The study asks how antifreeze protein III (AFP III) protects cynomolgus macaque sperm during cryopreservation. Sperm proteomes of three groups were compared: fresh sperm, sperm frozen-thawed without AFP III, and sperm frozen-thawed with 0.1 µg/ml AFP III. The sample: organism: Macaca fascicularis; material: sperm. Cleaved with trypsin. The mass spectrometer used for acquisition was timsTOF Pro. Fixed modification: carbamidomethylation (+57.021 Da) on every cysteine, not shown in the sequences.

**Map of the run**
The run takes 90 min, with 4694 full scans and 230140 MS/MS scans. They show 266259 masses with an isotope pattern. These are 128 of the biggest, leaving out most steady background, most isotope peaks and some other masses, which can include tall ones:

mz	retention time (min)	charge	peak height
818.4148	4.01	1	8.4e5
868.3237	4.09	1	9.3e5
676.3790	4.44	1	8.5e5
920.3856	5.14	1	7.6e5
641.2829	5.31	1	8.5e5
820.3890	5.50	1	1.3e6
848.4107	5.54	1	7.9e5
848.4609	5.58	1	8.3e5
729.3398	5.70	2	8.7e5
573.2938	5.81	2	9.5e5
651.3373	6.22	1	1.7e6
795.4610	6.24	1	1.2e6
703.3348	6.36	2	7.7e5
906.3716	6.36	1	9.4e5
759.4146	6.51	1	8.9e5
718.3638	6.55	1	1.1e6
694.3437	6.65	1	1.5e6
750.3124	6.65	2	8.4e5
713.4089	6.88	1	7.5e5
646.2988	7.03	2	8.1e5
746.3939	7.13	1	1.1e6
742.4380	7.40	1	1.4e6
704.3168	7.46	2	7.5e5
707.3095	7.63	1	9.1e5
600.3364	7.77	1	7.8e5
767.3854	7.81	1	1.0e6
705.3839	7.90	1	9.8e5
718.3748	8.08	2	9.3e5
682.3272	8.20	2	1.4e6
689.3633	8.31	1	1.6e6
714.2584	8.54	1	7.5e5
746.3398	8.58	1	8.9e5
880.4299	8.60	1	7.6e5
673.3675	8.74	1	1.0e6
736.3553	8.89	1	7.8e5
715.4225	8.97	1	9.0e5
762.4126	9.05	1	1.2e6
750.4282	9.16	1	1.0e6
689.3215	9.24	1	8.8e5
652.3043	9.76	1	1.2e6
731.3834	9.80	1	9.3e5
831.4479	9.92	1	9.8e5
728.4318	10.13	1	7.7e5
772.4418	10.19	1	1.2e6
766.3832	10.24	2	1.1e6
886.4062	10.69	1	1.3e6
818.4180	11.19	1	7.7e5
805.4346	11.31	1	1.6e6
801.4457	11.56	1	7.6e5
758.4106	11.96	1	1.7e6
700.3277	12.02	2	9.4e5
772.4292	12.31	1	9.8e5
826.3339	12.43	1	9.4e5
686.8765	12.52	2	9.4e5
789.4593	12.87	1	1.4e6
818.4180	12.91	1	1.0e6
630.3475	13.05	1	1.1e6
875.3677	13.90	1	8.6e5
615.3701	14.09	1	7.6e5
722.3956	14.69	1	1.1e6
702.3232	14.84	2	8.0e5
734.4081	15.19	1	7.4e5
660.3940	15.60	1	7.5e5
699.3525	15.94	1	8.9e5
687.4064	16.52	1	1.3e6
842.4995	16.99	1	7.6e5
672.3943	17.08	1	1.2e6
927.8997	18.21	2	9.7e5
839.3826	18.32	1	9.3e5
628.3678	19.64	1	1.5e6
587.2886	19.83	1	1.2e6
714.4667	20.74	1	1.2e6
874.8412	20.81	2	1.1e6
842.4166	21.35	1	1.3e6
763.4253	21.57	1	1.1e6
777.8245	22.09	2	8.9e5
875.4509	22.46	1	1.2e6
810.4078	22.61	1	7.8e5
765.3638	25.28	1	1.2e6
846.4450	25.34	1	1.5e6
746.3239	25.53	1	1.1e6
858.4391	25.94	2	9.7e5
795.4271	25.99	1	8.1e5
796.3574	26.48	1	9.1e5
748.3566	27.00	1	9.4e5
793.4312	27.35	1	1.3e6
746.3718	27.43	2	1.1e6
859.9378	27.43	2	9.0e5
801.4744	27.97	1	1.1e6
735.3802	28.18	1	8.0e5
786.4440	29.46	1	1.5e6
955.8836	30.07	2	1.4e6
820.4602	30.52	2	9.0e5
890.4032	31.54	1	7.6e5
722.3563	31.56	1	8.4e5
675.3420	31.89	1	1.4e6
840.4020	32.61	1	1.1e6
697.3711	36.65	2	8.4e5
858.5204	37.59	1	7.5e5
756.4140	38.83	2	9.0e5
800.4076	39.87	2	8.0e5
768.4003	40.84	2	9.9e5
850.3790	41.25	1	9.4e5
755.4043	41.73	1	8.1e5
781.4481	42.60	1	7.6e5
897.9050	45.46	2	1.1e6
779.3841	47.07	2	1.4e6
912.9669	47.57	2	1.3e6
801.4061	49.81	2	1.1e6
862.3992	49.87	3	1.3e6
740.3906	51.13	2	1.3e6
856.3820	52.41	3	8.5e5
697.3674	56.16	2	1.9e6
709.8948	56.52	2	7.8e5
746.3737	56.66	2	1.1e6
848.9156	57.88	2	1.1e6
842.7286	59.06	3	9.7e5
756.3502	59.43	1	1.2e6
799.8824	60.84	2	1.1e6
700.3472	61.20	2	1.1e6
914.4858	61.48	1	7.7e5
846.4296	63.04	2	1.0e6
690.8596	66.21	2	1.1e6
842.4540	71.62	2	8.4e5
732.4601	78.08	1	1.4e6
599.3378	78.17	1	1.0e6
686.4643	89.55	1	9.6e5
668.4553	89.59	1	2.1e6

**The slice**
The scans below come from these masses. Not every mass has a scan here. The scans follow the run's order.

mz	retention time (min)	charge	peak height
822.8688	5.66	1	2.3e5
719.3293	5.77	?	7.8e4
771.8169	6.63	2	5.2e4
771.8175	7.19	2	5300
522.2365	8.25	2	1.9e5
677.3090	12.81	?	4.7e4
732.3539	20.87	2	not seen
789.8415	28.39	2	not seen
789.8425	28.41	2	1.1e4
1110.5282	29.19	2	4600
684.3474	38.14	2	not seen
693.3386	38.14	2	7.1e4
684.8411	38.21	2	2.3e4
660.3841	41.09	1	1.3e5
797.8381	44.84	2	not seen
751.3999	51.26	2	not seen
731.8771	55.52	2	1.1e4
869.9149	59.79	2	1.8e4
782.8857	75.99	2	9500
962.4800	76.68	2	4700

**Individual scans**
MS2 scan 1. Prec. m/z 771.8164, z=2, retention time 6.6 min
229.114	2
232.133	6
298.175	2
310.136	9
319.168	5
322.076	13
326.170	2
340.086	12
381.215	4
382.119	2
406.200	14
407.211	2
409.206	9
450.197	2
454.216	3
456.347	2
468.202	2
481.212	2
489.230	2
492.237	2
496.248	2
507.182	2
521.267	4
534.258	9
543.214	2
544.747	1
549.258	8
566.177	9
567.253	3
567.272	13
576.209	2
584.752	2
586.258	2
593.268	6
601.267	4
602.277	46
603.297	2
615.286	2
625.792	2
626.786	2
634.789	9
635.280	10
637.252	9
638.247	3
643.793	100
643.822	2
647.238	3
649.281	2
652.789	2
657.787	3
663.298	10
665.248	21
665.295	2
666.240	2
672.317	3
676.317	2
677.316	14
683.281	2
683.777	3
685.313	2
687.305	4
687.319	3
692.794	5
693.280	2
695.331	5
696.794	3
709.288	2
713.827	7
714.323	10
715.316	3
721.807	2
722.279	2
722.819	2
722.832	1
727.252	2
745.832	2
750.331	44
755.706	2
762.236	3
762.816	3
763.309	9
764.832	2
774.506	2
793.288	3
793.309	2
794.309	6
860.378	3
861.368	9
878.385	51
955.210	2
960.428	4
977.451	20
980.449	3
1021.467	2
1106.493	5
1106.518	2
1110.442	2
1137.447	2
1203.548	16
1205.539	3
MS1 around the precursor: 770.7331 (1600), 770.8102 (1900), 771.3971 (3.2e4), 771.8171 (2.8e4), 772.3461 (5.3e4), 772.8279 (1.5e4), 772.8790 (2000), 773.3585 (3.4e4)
Fragment annotation: 319.168 is y3+ +SGR; 406.200 is y4+ +S; 534.258 is y5+ +Q; 663.298 is y6+ +E; 750.331 is y7+ +S; 878.385 is y8+ +Q; 977.451 is y9+ +V; 489.230 is y9++; 1106.493 is y10+ +E; 1203.548 is y11+ +P; 602.277 is y11++; 340.086 is b3+ +AST[Phospho]; 566.177 is b5+ +PE; 665.248 is b6+ +V; 793.309 is b7+ +Q; 1137.447 is b10+ +SEQ; 860.378 is y8-H2O+; 861.368 is y8-NH3+; 960.428 is y9-NH3+; 544.747 is y10-H2O++; 593.268 is y11-H2O++; 643.793 is y12-H3PO4++; 683.777 is y12-H2O++; 687.319 is y13-H3PO4++; 322.076 is b3-H2O+; 468.202 is b5-H3PO4+; 567.272 is b6-H3PO4+; 647.238 is b6-H2O+; 695.331 is b7-H3PO4+; 637.252 is a6+; 722.832 is precursor-H3PO4++; 762.816 is precursor-H2O++; 763.309 is precursor-NH3++; 229.114 is internal EV; 326.170 is internal PEV; 507.182 is internal T[Phospho]PEV
Potential peptides:
1. AST[Phospho]PEVQSEQSSGR (confidence 0.95)

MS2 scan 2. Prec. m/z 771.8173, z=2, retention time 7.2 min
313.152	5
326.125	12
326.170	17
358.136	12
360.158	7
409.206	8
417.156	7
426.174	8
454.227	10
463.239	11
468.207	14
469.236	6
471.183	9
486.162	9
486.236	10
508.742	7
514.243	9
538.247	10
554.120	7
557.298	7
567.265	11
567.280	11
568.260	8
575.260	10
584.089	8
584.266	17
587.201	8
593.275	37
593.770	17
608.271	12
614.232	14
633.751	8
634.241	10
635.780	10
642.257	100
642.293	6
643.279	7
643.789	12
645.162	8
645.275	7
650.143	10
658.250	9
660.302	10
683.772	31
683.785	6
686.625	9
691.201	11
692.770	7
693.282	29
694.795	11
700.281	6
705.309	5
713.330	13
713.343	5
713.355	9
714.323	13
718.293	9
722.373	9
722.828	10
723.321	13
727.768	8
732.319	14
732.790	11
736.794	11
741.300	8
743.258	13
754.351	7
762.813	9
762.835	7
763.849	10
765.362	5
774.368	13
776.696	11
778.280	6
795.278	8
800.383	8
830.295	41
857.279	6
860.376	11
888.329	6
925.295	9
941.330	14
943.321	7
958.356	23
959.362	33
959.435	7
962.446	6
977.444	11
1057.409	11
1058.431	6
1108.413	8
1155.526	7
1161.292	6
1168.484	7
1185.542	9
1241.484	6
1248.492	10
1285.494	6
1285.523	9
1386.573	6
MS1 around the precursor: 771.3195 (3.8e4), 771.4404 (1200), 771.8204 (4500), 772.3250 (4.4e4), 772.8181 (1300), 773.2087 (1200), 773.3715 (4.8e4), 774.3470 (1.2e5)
Fragment annotation: 486.162 is y4+; 614.232 is y5+ +Q; 743.258 is y6+ +E; 830.295 is y7+ +S; 958.356 is y8+ +Q; 1057.409 is y9+ +V; 642.257 is y11++ +PE; 713.343 is b7+; 800.383 is b8+ +S; 732.319 is y7-H3PO4+; 860.376 is y8-H3PO4+; 941.330 is y8-NH3+; 959.435 is y9-H3PO4+; 1168.484 is y10-H2O+; 1185.542 is y11-H3PO4+; 593.275 is y11-H3PO4++; 633.751 is y11-NH3++; 643.789 is y12-H3PO4++; 683.785 is y12-H2O++; 468.207 is b5-H2O+; 567.280 is b6-H2O+; 722.828 is precursor-H3PO4++; 762.813 is precursor-H2O++; 326.170 is internal PEV; 454.227 is internal PEVQ
Potential peptides:
1. ASTPEVQSEQSS[Phospho]GR (confidence 0.55)
2. ASTPEVQSEQS[Phospho]SGR (confidence 0.30)
These differ only in where the modification sits.

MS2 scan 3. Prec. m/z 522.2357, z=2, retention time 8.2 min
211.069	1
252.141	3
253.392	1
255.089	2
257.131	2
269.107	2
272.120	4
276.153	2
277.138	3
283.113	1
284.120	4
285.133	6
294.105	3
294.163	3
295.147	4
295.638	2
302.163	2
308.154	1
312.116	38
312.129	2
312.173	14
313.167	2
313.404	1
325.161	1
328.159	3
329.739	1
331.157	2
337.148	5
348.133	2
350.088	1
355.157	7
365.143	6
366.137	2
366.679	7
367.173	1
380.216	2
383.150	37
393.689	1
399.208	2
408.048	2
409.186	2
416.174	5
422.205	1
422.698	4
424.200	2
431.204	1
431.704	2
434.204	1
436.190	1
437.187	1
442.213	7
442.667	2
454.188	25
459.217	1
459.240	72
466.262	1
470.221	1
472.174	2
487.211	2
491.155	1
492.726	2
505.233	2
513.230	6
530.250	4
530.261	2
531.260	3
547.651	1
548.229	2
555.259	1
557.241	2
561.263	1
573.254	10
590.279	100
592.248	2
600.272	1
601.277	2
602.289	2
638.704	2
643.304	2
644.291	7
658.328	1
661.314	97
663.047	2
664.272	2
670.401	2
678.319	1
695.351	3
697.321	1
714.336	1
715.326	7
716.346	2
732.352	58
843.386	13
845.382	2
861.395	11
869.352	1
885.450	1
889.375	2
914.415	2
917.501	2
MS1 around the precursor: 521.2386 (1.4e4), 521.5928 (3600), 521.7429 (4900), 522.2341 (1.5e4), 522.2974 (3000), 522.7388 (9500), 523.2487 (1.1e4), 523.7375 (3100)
Fragment annotation: none
Potential peptides: no peptide assigned

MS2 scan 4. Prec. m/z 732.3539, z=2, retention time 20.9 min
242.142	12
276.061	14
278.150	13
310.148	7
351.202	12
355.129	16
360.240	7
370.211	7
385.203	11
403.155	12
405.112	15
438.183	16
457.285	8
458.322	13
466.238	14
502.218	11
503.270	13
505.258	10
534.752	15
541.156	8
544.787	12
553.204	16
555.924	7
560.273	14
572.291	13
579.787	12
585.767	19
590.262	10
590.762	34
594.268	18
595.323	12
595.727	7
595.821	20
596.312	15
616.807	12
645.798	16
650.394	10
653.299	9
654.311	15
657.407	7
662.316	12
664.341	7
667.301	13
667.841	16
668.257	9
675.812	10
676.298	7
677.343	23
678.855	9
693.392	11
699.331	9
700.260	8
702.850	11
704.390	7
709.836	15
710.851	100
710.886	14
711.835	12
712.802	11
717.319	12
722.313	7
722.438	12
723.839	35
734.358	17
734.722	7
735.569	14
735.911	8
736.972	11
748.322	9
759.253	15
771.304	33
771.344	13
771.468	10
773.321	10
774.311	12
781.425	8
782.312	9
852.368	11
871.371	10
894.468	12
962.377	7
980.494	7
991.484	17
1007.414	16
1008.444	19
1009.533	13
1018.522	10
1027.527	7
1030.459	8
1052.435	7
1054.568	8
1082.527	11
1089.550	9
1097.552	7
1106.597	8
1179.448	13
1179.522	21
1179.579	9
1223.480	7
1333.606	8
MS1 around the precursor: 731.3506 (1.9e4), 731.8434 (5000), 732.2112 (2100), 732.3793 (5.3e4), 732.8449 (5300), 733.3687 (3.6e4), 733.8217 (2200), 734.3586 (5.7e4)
Fragment annotation: 278.150 is y2+ +MK; 438.183 is y3+ +C; 553.204 is y4+ +D; 700.260 is y5+ +F; 771.304 is y6+ +A; 1007.414 is y8+ +HV; 1179.522 is y10+ +AT; 590.262 is y10++; 675.812 is y11++ +K[Carbamyl]; 457.285 is b4+; 693.392 is b6+ +HV; 852.368 is y7-H2O+; 1333.606 is y11-NH3+; 667.301 is y11-NH3++; 894.468 is b8-NH3+; 505.258 is b9-NH3++; 723.839 is precursor-NH3++
Potential peptides:
1. IK[Carbamyl]ATHVAFDCMK (confidence 0.75)
2. [Carbamyl]-IKATHVAFDCMK (confidence 0.15)
These differ only in where the modification sits.

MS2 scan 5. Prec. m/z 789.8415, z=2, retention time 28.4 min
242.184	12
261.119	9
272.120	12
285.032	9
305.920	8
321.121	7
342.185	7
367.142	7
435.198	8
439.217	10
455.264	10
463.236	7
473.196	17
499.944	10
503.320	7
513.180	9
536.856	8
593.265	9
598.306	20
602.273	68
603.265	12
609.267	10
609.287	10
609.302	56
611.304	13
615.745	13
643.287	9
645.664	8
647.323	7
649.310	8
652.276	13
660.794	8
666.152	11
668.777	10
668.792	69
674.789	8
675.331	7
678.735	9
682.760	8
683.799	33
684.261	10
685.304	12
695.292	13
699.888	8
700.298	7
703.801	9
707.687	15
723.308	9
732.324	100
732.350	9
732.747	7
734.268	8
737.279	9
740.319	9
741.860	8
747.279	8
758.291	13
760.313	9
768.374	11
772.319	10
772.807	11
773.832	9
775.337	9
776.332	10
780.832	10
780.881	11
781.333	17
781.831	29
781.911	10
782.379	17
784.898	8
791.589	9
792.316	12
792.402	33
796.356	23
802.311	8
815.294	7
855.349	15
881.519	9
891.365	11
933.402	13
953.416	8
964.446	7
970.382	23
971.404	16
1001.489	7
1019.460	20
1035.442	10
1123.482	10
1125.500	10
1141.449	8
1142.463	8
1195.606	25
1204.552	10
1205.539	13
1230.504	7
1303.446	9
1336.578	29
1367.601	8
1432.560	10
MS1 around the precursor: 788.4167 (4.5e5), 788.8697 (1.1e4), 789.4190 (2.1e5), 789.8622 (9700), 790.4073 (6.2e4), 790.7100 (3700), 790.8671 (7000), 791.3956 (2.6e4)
Fragment annotation: 609.302 is y5+; 1019.460 is y9+; 602.273 is y11++ +PS; 683.799 is y12++ +Y; 732.324 is y13++ +P; 473.196 is b4+; 855.349 is b8+; 970.382 is b9+ +D; 1230.504 is b11+ +PY; 615.745 is b11++; 1432.560 is b13+ +MA; 593.265 is y11-H2O++; 674.789 is y12-H2O++; 723.308 is y13-H2O++; 780.832 is precursor-H2O++; 781.333 is precursor-NH3++; 781.831 is precursor-NH3++ isotope
Potential peptides:
1. DPYPSHSADPYMAK (confidence 0.99)

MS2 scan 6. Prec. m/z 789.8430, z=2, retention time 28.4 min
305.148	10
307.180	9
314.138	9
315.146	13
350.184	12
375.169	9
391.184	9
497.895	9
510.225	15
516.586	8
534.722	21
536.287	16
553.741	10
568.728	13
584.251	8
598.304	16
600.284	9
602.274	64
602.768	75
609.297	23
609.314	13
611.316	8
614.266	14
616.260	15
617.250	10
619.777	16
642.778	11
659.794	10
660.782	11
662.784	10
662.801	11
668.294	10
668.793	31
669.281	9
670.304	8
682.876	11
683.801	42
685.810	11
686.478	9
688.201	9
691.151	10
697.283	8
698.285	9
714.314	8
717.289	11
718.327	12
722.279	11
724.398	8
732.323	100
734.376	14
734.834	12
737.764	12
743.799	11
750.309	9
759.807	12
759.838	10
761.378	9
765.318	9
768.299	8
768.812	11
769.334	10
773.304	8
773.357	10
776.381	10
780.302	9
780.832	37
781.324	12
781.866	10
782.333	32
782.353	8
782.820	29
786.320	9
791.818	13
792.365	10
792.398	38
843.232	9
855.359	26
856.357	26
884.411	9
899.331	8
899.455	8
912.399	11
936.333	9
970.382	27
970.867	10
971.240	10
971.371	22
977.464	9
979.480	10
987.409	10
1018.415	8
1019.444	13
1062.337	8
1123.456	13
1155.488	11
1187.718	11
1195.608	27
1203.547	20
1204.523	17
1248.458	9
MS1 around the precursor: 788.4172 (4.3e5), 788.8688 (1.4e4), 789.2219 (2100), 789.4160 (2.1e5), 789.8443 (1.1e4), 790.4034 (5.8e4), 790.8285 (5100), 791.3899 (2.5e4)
The same precursor as scan 5 and at about the same time. Recurring here: scan 5's b8+, b9+, y5+, y9+, y11++, y12++ and y13++.
Fragment annotation: 609.314 is y5+; 1019.444 is y9+; 510.225 is y9++; 553.741 is y10++ +S; 1203.547 is y11+ +P; 602.274 is y11++; 683.801 is y12++ +Y; 732.323 is y13++ +P; 697.283 is b6+; 855.359 is b8+ +SA; 970.382 is b9+ +D; 780.832 is precursor-H2O++; 781.324 is precursor-NH3++; 856.357 is b8+ isotope
Potential peptides:
1. DPYPSHSADPYMAK (confidence 0.99)

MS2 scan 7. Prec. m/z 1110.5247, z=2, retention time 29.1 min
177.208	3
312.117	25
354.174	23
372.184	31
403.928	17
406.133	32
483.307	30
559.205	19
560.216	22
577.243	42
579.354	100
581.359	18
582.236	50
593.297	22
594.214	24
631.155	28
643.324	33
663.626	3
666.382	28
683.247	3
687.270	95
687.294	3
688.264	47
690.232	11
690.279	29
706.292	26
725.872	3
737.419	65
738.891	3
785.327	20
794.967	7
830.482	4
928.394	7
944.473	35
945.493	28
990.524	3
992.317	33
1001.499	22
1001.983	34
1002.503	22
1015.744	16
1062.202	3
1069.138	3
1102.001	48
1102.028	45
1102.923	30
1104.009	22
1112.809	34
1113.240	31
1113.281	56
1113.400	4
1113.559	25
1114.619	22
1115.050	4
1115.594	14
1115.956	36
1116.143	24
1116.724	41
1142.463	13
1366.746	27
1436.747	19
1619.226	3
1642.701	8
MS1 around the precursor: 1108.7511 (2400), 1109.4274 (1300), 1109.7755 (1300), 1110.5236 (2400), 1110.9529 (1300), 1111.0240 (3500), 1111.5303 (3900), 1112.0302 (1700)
Fragment annotation: 579.354 is y5+; 666.382 is y6+ +S; 737.419 is y7+ +A; 1436.747 is y16+; 1001.499 is y21++; 559.205 is b5+; 687.270 is b6+ +Q; 1142.463 is b11+; 1102.028 is precursor-NH3++; 354.174 is internal PQQ; 593.297 is internal PQQPAA
Potential peptides:
1. MSDPQQPAASEGAAAAASPPPLR (confidence 0.90)

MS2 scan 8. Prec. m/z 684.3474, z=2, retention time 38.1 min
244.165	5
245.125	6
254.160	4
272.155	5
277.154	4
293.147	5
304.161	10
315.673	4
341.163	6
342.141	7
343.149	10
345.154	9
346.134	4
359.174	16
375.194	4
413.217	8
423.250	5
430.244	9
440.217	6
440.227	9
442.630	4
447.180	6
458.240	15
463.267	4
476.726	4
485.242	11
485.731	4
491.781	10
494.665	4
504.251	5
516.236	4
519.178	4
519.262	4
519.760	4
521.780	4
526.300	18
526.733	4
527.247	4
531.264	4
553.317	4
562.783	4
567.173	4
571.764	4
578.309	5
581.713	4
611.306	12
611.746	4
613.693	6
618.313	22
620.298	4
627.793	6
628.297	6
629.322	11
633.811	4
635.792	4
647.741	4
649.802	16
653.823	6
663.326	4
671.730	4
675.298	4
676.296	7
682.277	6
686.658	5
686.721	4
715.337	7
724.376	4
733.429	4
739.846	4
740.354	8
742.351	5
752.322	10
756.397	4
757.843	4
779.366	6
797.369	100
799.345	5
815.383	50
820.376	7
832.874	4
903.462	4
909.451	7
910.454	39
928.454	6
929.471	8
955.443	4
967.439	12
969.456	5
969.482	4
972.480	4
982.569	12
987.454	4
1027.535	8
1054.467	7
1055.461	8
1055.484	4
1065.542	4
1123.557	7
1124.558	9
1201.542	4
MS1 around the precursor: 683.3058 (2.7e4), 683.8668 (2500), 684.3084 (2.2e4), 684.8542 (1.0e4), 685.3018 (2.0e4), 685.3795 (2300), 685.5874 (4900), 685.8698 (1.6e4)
Fragment annotation: none
Potential peptides: no peptide assigned

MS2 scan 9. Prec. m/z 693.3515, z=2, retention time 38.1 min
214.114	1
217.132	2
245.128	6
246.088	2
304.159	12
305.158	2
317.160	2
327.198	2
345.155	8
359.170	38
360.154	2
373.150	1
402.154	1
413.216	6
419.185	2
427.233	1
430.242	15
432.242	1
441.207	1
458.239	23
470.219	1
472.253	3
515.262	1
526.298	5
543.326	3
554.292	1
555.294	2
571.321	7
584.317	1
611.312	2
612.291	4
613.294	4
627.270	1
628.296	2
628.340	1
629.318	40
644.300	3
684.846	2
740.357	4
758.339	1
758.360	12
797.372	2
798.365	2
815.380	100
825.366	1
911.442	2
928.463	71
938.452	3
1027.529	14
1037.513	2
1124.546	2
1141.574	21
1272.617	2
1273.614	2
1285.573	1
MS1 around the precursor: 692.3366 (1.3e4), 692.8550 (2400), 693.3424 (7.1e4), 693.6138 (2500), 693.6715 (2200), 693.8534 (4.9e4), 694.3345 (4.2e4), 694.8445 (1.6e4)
Fragment annotation: 304.159 is y2+ +ER; 419.185 is y3+ +D; 629.318 is y5+ +PI; 758.360 is y6+ +E; 815.380 is y7+ +G; 928.463 is y8+ +I; 1027.529 is y9+ +V; 1141.574 is y10+ +N; 1272.617 is y11+ +M; 245.128 is b2+ +IM; 359.170 is b3+ +N; 458.239 is b4+ +V; 571.321 is b5+ +I; 628.340 is b6+ +G; 402.154 is y3-NH3+; 612.291 is y5-NH3+; 797.372 is y7-H2O+; 911.442 is y8-NH3+; 1124.546 is y10-NH3+; 628.296 is y11-NH3++; 441.207 is b4-NH3+; 554.292 is b5-NH3+; 611.312 is b6-NH3+; 740.357 is b7-NH3+; 217.132 is a2+; 430.242 is a4+; 543.326 is a5+; 214.114 is internal NV; 246.088 is internal MN; 327.198 is internal NVI; 345.155 is internal MNV; 1273.614 is y11+ isotope
Potential peptides:
1. IMNVIGEPIDER (confidence 0.99)

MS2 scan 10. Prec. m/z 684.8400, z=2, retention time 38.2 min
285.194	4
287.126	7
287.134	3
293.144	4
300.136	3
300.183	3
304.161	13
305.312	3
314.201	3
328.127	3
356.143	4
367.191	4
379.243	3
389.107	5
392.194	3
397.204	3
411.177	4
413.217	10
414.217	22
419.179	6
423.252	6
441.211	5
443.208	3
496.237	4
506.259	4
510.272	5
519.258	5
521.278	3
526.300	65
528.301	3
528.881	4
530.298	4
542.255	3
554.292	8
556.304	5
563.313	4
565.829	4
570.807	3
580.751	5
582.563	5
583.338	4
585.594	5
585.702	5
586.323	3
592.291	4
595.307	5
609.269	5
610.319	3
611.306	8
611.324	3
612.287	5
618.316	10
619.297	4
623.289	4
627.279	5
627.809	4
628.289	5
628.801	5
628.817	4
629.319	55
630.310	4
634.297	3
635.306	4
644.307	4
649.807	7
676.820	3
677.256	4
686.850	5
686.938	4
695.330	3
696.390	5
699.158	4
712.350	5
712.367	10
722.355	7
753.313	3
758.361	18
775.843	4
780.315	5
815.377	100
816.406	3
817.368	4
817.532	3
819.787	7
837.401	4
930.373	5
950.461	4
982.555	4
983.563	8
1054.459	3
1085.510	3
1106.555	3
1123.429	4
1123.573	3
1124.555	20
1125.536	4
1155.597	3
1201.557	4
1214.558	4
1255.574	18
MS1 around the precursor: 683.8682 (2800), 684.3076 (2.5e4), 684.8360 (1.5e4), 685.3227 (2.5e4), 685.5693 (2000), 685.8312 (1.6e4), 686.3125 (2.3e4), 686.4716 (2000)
Against scan 9, the neutral mass is about 17.02 Da lighter. The peaks in common include scan 9's y2+, y3+, y5+, y6+ and y7+. Shifted by that mass: scan 9's b4+ to 441.211, b5+ to 554.292, b6+ to 611.324, y10+ to 1124.555, y11+ to 1255.574.
Fragment annotation: 304.161 is y2+ +ER; 419.179 is y3+ +D; 629.319 is y5+ +PI; 758.361 is y6+ +E; 815.377 is y7+ +G; 1124.555 is y10+ +N[Ammonia-loss]VI; 1255.574 is y11+ +M; 628.289 is y11++; 441.211 is b4+; 554.292 is b5+ +I; 611.324 is b6+ +G; 837.401 is b8+ +EP; 287.134 is y2-NH3+; 611.306 is y5-H2O+; 612.287 is y5-NH3+; 1106.555 is y10-H2O+; 619.297 is y11-H2O++; 722.355 is b7-H2O+; 413.217 is a4+; 526.300 is a5+; 328.127 is internal MN[Ammonia-loss]V; 367.191 is internal N[Ammonia-loss]VIG; 397.204 is internal IGEP
Potential peptides:
1. IMN[Ammonia-loss]VIGEPIDER (confidence 0.75)
2. anything else (confidence 0.25)

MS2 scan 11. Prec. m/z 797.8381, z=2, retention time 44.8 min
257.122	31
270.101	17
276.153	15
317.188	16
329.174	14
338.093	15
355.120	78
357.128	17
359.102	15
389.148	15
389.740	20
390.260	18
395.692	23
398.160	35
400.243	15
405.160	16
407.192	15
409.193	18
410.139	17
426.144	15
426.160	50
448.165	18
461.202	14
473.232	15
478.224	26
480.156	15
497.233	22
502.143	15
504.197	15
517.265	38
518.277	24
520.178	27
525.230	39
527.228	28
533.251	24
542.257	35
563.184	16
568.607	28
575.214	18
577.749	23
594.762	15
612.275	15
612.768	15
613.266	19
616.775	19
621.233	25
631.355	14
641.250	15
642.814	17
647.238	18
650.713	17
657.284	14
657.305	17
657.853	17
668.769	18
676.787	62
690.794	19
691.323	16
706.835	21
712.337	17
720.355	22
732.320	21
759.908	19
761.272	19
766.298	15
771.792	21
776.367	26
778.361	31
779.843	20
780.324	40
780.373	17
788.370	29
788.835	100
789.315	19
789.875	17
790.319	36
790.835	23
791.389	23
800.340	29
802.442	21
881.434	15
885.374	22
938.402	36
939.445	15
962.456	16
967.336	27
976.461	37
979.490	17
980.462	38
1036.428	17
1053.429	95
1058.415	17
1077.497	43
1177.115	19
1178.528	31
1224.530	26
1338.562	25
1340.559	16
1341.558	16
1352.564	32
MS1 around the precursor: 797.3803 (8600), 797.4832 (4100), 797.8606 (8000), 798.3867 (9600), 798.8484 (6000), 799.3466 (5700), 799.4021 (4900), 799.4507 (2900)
Fragment annotation: 276.153 is y2+ +EK; 407.192 is y3+ +M; 478.224 is y4+ +A; 778.361 is y7+ +ATQ; 938.402 is y8+ +C; 1053.429 is y9+ +D; 527.228 is y9++; 612.275 is y11++ +AV; 1338.562 is y12+ +D; 257.122 is b2+ +QQ; 542.257 is b5+ +DAV; 657.284 is b6+ +D; 461.202 is y4-NH3+; 355.120 is b3-NH3+; 426.160 is b4-NH3+; 525.230 is b5-NH3+; 788.835 is precursor-H2O++
Potential peptides:
1. QQDAVDCATQAMEK (confidence 0.99)

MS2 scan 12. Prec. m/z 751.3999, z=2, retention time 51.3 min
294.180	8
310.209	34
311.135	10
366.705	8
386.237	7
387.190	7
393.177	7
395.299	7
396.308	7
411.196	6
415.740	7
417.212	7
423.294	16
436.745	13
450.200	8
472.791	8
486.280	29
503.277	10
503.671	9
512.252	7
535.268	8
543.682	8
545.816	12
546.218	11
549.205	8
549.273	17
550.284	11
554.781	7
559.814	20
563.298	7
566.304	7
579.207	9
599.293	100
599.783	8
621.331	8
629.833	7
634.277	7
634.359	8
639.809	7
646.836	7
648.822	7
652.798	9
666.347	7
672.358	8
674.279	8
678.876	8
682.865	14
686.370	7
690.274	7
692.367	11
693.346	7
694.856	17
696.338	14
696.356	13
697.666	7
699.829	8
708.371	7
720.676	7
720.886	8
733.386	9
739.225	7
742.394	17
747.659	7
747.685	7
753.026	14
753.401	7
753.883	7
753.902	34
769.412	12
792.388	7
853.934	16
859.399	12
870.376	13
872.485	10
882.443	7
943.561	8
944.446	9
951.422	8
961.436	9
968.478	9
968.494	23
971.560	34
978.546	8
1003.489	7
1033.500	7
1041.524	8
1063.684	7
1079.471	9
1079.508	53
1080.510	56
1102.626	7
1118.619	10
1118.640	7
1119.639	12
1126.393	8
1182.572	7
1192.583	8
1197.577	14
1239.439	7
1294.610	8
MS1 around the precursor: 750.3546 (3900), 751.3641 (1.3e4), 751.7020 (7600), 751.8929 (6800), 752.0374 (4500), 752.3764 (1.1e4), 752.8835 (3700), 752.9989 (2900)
Fragment annotation: 1079.508 is y10+; 1192.583 is y11+ +I; 694.856 is y13++ +PV; 310.209 is b3+ +LPV; 423.294 is b4+ +I; 872.485 is b9+; 436.745 is b9++; 971.560 is b10+ +V; 486.280 is b10++; 1118.640 is b11+ +F; 559.814 is b11++; 682.865 is b13-H2O++; 395.299 is a4+; 943.561 is a10+; 742.394 is precursor-H2O++; 549.273 is internal PGSHAV; 1080.510 is y10+ isotope
Potential peptides:
1. LPVIPGSHAVFYTT (confidence 0.70)
2. anything else (confidence 0.30)

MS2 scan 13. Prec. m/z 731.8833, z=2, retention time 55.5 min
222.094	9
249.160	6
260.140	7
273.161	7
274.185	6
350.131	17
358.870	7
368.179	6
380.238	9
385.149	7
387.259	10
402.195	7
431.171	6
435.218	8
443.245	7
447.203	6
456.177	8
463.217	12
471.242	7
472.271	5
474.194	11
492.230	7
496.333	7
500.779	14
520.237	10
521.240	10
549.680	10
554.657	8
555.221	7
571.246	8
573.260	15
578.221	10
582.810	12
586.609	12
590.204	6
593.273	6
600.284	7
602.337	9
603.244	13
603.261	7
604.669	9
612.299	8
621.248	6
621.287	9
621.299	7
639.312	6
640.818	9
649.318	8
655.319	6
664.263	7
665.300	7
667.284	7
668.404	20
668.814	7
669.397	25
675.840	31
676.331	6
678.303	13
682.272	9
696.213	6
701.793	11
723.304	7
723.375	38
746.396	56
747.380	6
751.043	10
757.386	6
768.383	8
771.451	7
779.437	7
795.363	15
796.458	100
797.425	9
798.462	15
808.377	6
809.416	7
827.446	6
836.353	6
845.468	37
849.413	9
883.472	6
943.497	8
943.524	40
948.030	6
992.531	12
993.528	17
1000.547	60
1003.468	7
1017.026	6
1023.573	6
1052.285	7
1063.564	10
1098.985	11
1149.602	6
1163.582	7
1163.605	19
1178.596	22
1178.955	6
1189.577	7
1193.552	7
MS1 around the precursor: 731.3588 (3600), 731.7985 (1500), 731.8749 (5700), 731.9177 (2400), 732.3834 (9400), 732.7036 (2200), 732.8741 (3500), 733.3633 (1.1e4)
Fragment annotation: none
Potential peptides: no reliable match

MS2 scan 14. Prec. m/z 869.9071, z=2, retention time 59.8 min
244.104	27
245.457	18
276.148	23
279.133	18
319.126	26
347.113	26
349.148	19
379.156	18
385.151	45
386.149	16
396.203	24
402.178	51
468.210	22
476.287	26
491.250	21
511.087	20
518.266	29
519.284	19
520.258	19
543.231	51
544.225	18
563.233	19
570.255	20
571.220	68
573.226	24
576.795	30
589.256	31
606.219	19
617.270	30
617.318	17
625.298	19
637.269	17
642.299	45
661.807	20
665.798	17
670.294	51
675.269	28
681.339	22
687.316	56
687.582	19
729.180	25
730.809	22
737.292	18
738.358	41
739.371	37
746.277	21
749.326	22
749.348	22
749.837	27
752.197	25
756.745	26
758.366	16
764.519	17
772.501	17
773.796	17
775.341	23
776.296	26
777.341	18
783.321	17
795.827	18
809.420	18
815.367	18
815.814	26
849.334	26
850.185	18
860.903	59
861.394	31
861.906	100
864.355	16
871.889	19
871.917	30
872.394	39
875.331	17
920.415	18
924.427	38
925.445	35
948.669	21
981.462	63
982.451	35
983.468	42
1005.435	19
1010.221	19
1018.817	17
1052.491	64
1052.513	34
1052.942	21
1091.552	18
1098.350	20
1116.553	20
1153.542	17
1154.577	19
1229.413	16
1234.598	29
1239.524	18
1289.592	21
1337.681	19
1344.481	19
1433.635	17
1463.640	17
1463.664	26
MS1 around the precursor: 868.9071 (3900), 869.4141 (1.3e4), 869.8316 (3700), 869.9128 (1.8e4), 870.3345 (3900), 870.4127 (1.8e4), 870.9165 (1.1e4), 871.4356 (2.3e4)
Fragment annotation: 276.148 is y2+ +EK; 681.339 is y5+ +YIE; 738.358 is y6+ +G; 924.427 is y7+ +W; 981.462 is y8+ +G; 1052.513 is y9+ +A; 749.348 is y12++ +CWV; 402.178 is b3+ +QIC; 687.316 is b5+ +WV; 758.366 is b6+ +A; 815.367 is b7+ +G; 1463.664 is b12+; 385.151 is b3-NH3+; 570.255 is b4-H2O+; 571.220 is b4-NH3+; 670.294 is b5-NH3+; 983.468 is b8-H2O+; 860.903 is precursor-H2O++; 861.394 is precursor-NH3++
Potential peptides:
1. QICWVAGWGYIEEK (confidence 0.99)

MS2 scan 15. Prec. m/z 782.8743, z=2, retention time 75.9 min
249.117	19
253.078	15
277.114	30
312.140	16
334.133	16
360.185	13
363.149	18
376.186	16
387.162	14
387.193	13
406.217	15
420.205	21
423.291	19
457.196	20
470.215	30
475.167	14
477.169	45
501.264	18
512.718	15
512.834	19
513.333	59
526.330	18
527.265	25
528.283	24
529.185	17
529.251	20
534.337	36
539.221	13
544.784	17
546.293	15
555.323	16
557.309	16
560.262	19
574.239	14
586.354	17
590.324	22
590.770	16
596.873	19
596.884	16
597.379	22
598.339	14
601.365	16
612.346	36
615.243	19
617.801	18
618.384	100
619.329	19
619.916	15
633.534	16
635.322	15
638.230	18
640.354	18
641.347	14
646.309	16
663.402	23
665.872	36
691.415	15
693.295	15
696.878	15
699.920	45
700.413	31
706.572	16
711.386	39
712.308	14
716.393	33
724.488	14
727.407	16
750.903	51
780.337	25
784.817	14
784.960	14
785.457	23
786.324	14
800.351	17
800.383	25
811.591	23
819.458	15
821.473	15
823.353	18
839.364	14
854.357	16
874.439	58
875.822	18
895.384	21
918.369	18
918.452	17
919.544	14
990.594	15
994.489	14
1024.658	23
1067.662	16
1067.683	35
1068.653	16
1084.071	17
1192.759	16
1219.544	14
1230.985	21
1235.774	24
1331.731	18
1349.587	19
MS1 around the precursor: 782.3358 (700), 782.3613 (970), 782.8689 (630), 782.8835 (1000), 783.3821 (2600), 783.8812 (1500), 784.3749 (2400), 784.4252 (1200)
Fragment annotation: 527.265 is b6+; 640.354 is b7+ +L; 711.386 is b8+ +A; 874.439 is b9+ +Y; 1219.544 is b12+ +TED
Potential peptides:
1. GPMAGILAYTEDEVV (confidence 0.45)
2. anything else (confidence 0.55)

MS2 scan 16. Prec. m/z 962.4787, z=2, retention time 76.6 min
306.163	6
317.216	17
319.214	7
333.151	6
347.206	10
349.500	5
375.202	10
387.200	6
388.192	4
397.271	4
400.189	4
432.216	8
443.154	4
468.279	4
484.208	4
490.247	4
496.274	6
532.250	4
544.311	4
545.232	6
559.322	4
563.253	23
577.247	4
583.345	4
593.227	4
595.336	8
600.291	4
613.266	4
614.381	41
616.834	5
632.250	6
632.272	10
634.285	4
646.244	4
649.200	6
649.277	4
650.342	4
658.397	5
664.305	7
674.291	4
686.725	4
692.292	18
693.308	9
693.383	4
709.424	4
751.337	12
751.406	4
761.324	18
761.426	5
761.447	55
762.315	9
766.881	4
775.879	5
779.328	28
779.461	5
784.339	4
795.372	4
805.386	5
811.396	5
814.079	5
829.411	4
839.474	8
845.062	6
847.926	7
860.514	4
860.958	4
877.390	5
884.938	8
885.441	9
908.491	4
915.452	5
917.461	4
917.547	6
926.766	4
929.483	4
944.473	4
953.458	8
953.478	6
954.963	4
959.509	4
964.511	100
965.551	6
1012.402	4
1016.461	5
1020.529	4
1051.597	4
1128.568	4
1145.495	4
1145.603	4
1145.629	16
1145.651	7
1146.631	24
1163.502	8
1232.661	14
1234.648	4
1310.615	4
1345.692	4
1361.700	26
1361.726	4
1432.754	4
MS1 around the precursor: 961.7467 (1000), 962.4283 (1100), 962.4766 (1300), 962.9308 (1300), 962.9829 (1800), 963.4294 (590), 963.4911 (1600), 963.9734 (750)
Fragment annotation: 317.216 is y3+ +LGK; 614.381 is y6+ +PTV; 761.447 is y7+ +F; 860.514 is y8+ +V; 917.547 is y9+ +G; 1145.629 is y11+ +PM; 1232.661 is y12+ +S; 616.834 is y12++; 1361.726 is y13+ +E; 375.202 is b4+; 432.216 is b5+ +G; 563.253 is b6+ +M; 692.292 is b7+ +E; 779.328 is b8+ +S; 1163.502 is b12+; 1310.615 is b13+ +F; 766.881 is y15-NH3++; 674.291 is b7-H2O+; 761.324 is b8-H2O+; 1145.495 is b12-H2O+; 347.206 is a4+; 664.305 is a7+; 751.337 is a8+; 953.478 is precursor-H2O++; 333.151 is internal GFAG; 468.279 is internal PTVLG
Potential peptides:
1. VGFAGMESPMGVFPTVLGK (confidence 0.99)

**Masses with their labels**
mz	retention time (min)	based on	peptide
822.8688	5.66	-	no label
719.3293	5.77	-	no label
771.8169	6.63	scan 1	AST[Phospho]PEVQSEQSSGR
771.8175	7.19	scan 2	ASTPEVQSEQSS[Phospho]GR (site uncertain)
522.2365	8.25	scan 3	no label
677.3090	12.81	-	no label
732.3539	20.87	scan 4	IK[Carbamyl]ATHVAFDCMK (site uncertain)
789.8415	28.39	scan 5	DPYPSHSADPYMAK
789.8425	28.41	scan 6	DPYPSHSADPYMAK
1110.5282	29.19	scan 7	MSDPQQPAASEGAAAAASPPPLR
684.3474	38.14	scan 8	no label
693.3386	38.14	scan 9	IMNVIGEPIDER
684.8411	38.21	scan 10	IMN[Ammonia-loss]VIGEPIDER (uncertain)
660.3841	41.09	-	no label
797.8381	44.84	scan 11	QQDAVDCATQAMEK
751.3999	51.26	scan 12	LPVIPGSHAVFYTT (uncertain)
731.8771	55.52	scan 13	no label
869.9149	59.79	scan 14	QICWVAGWGYIEEK
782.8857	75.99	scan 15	GPMAGILAYTEDEVV (only a guess)
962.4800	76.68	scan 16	VGFAGMESPMGVFPTVLGK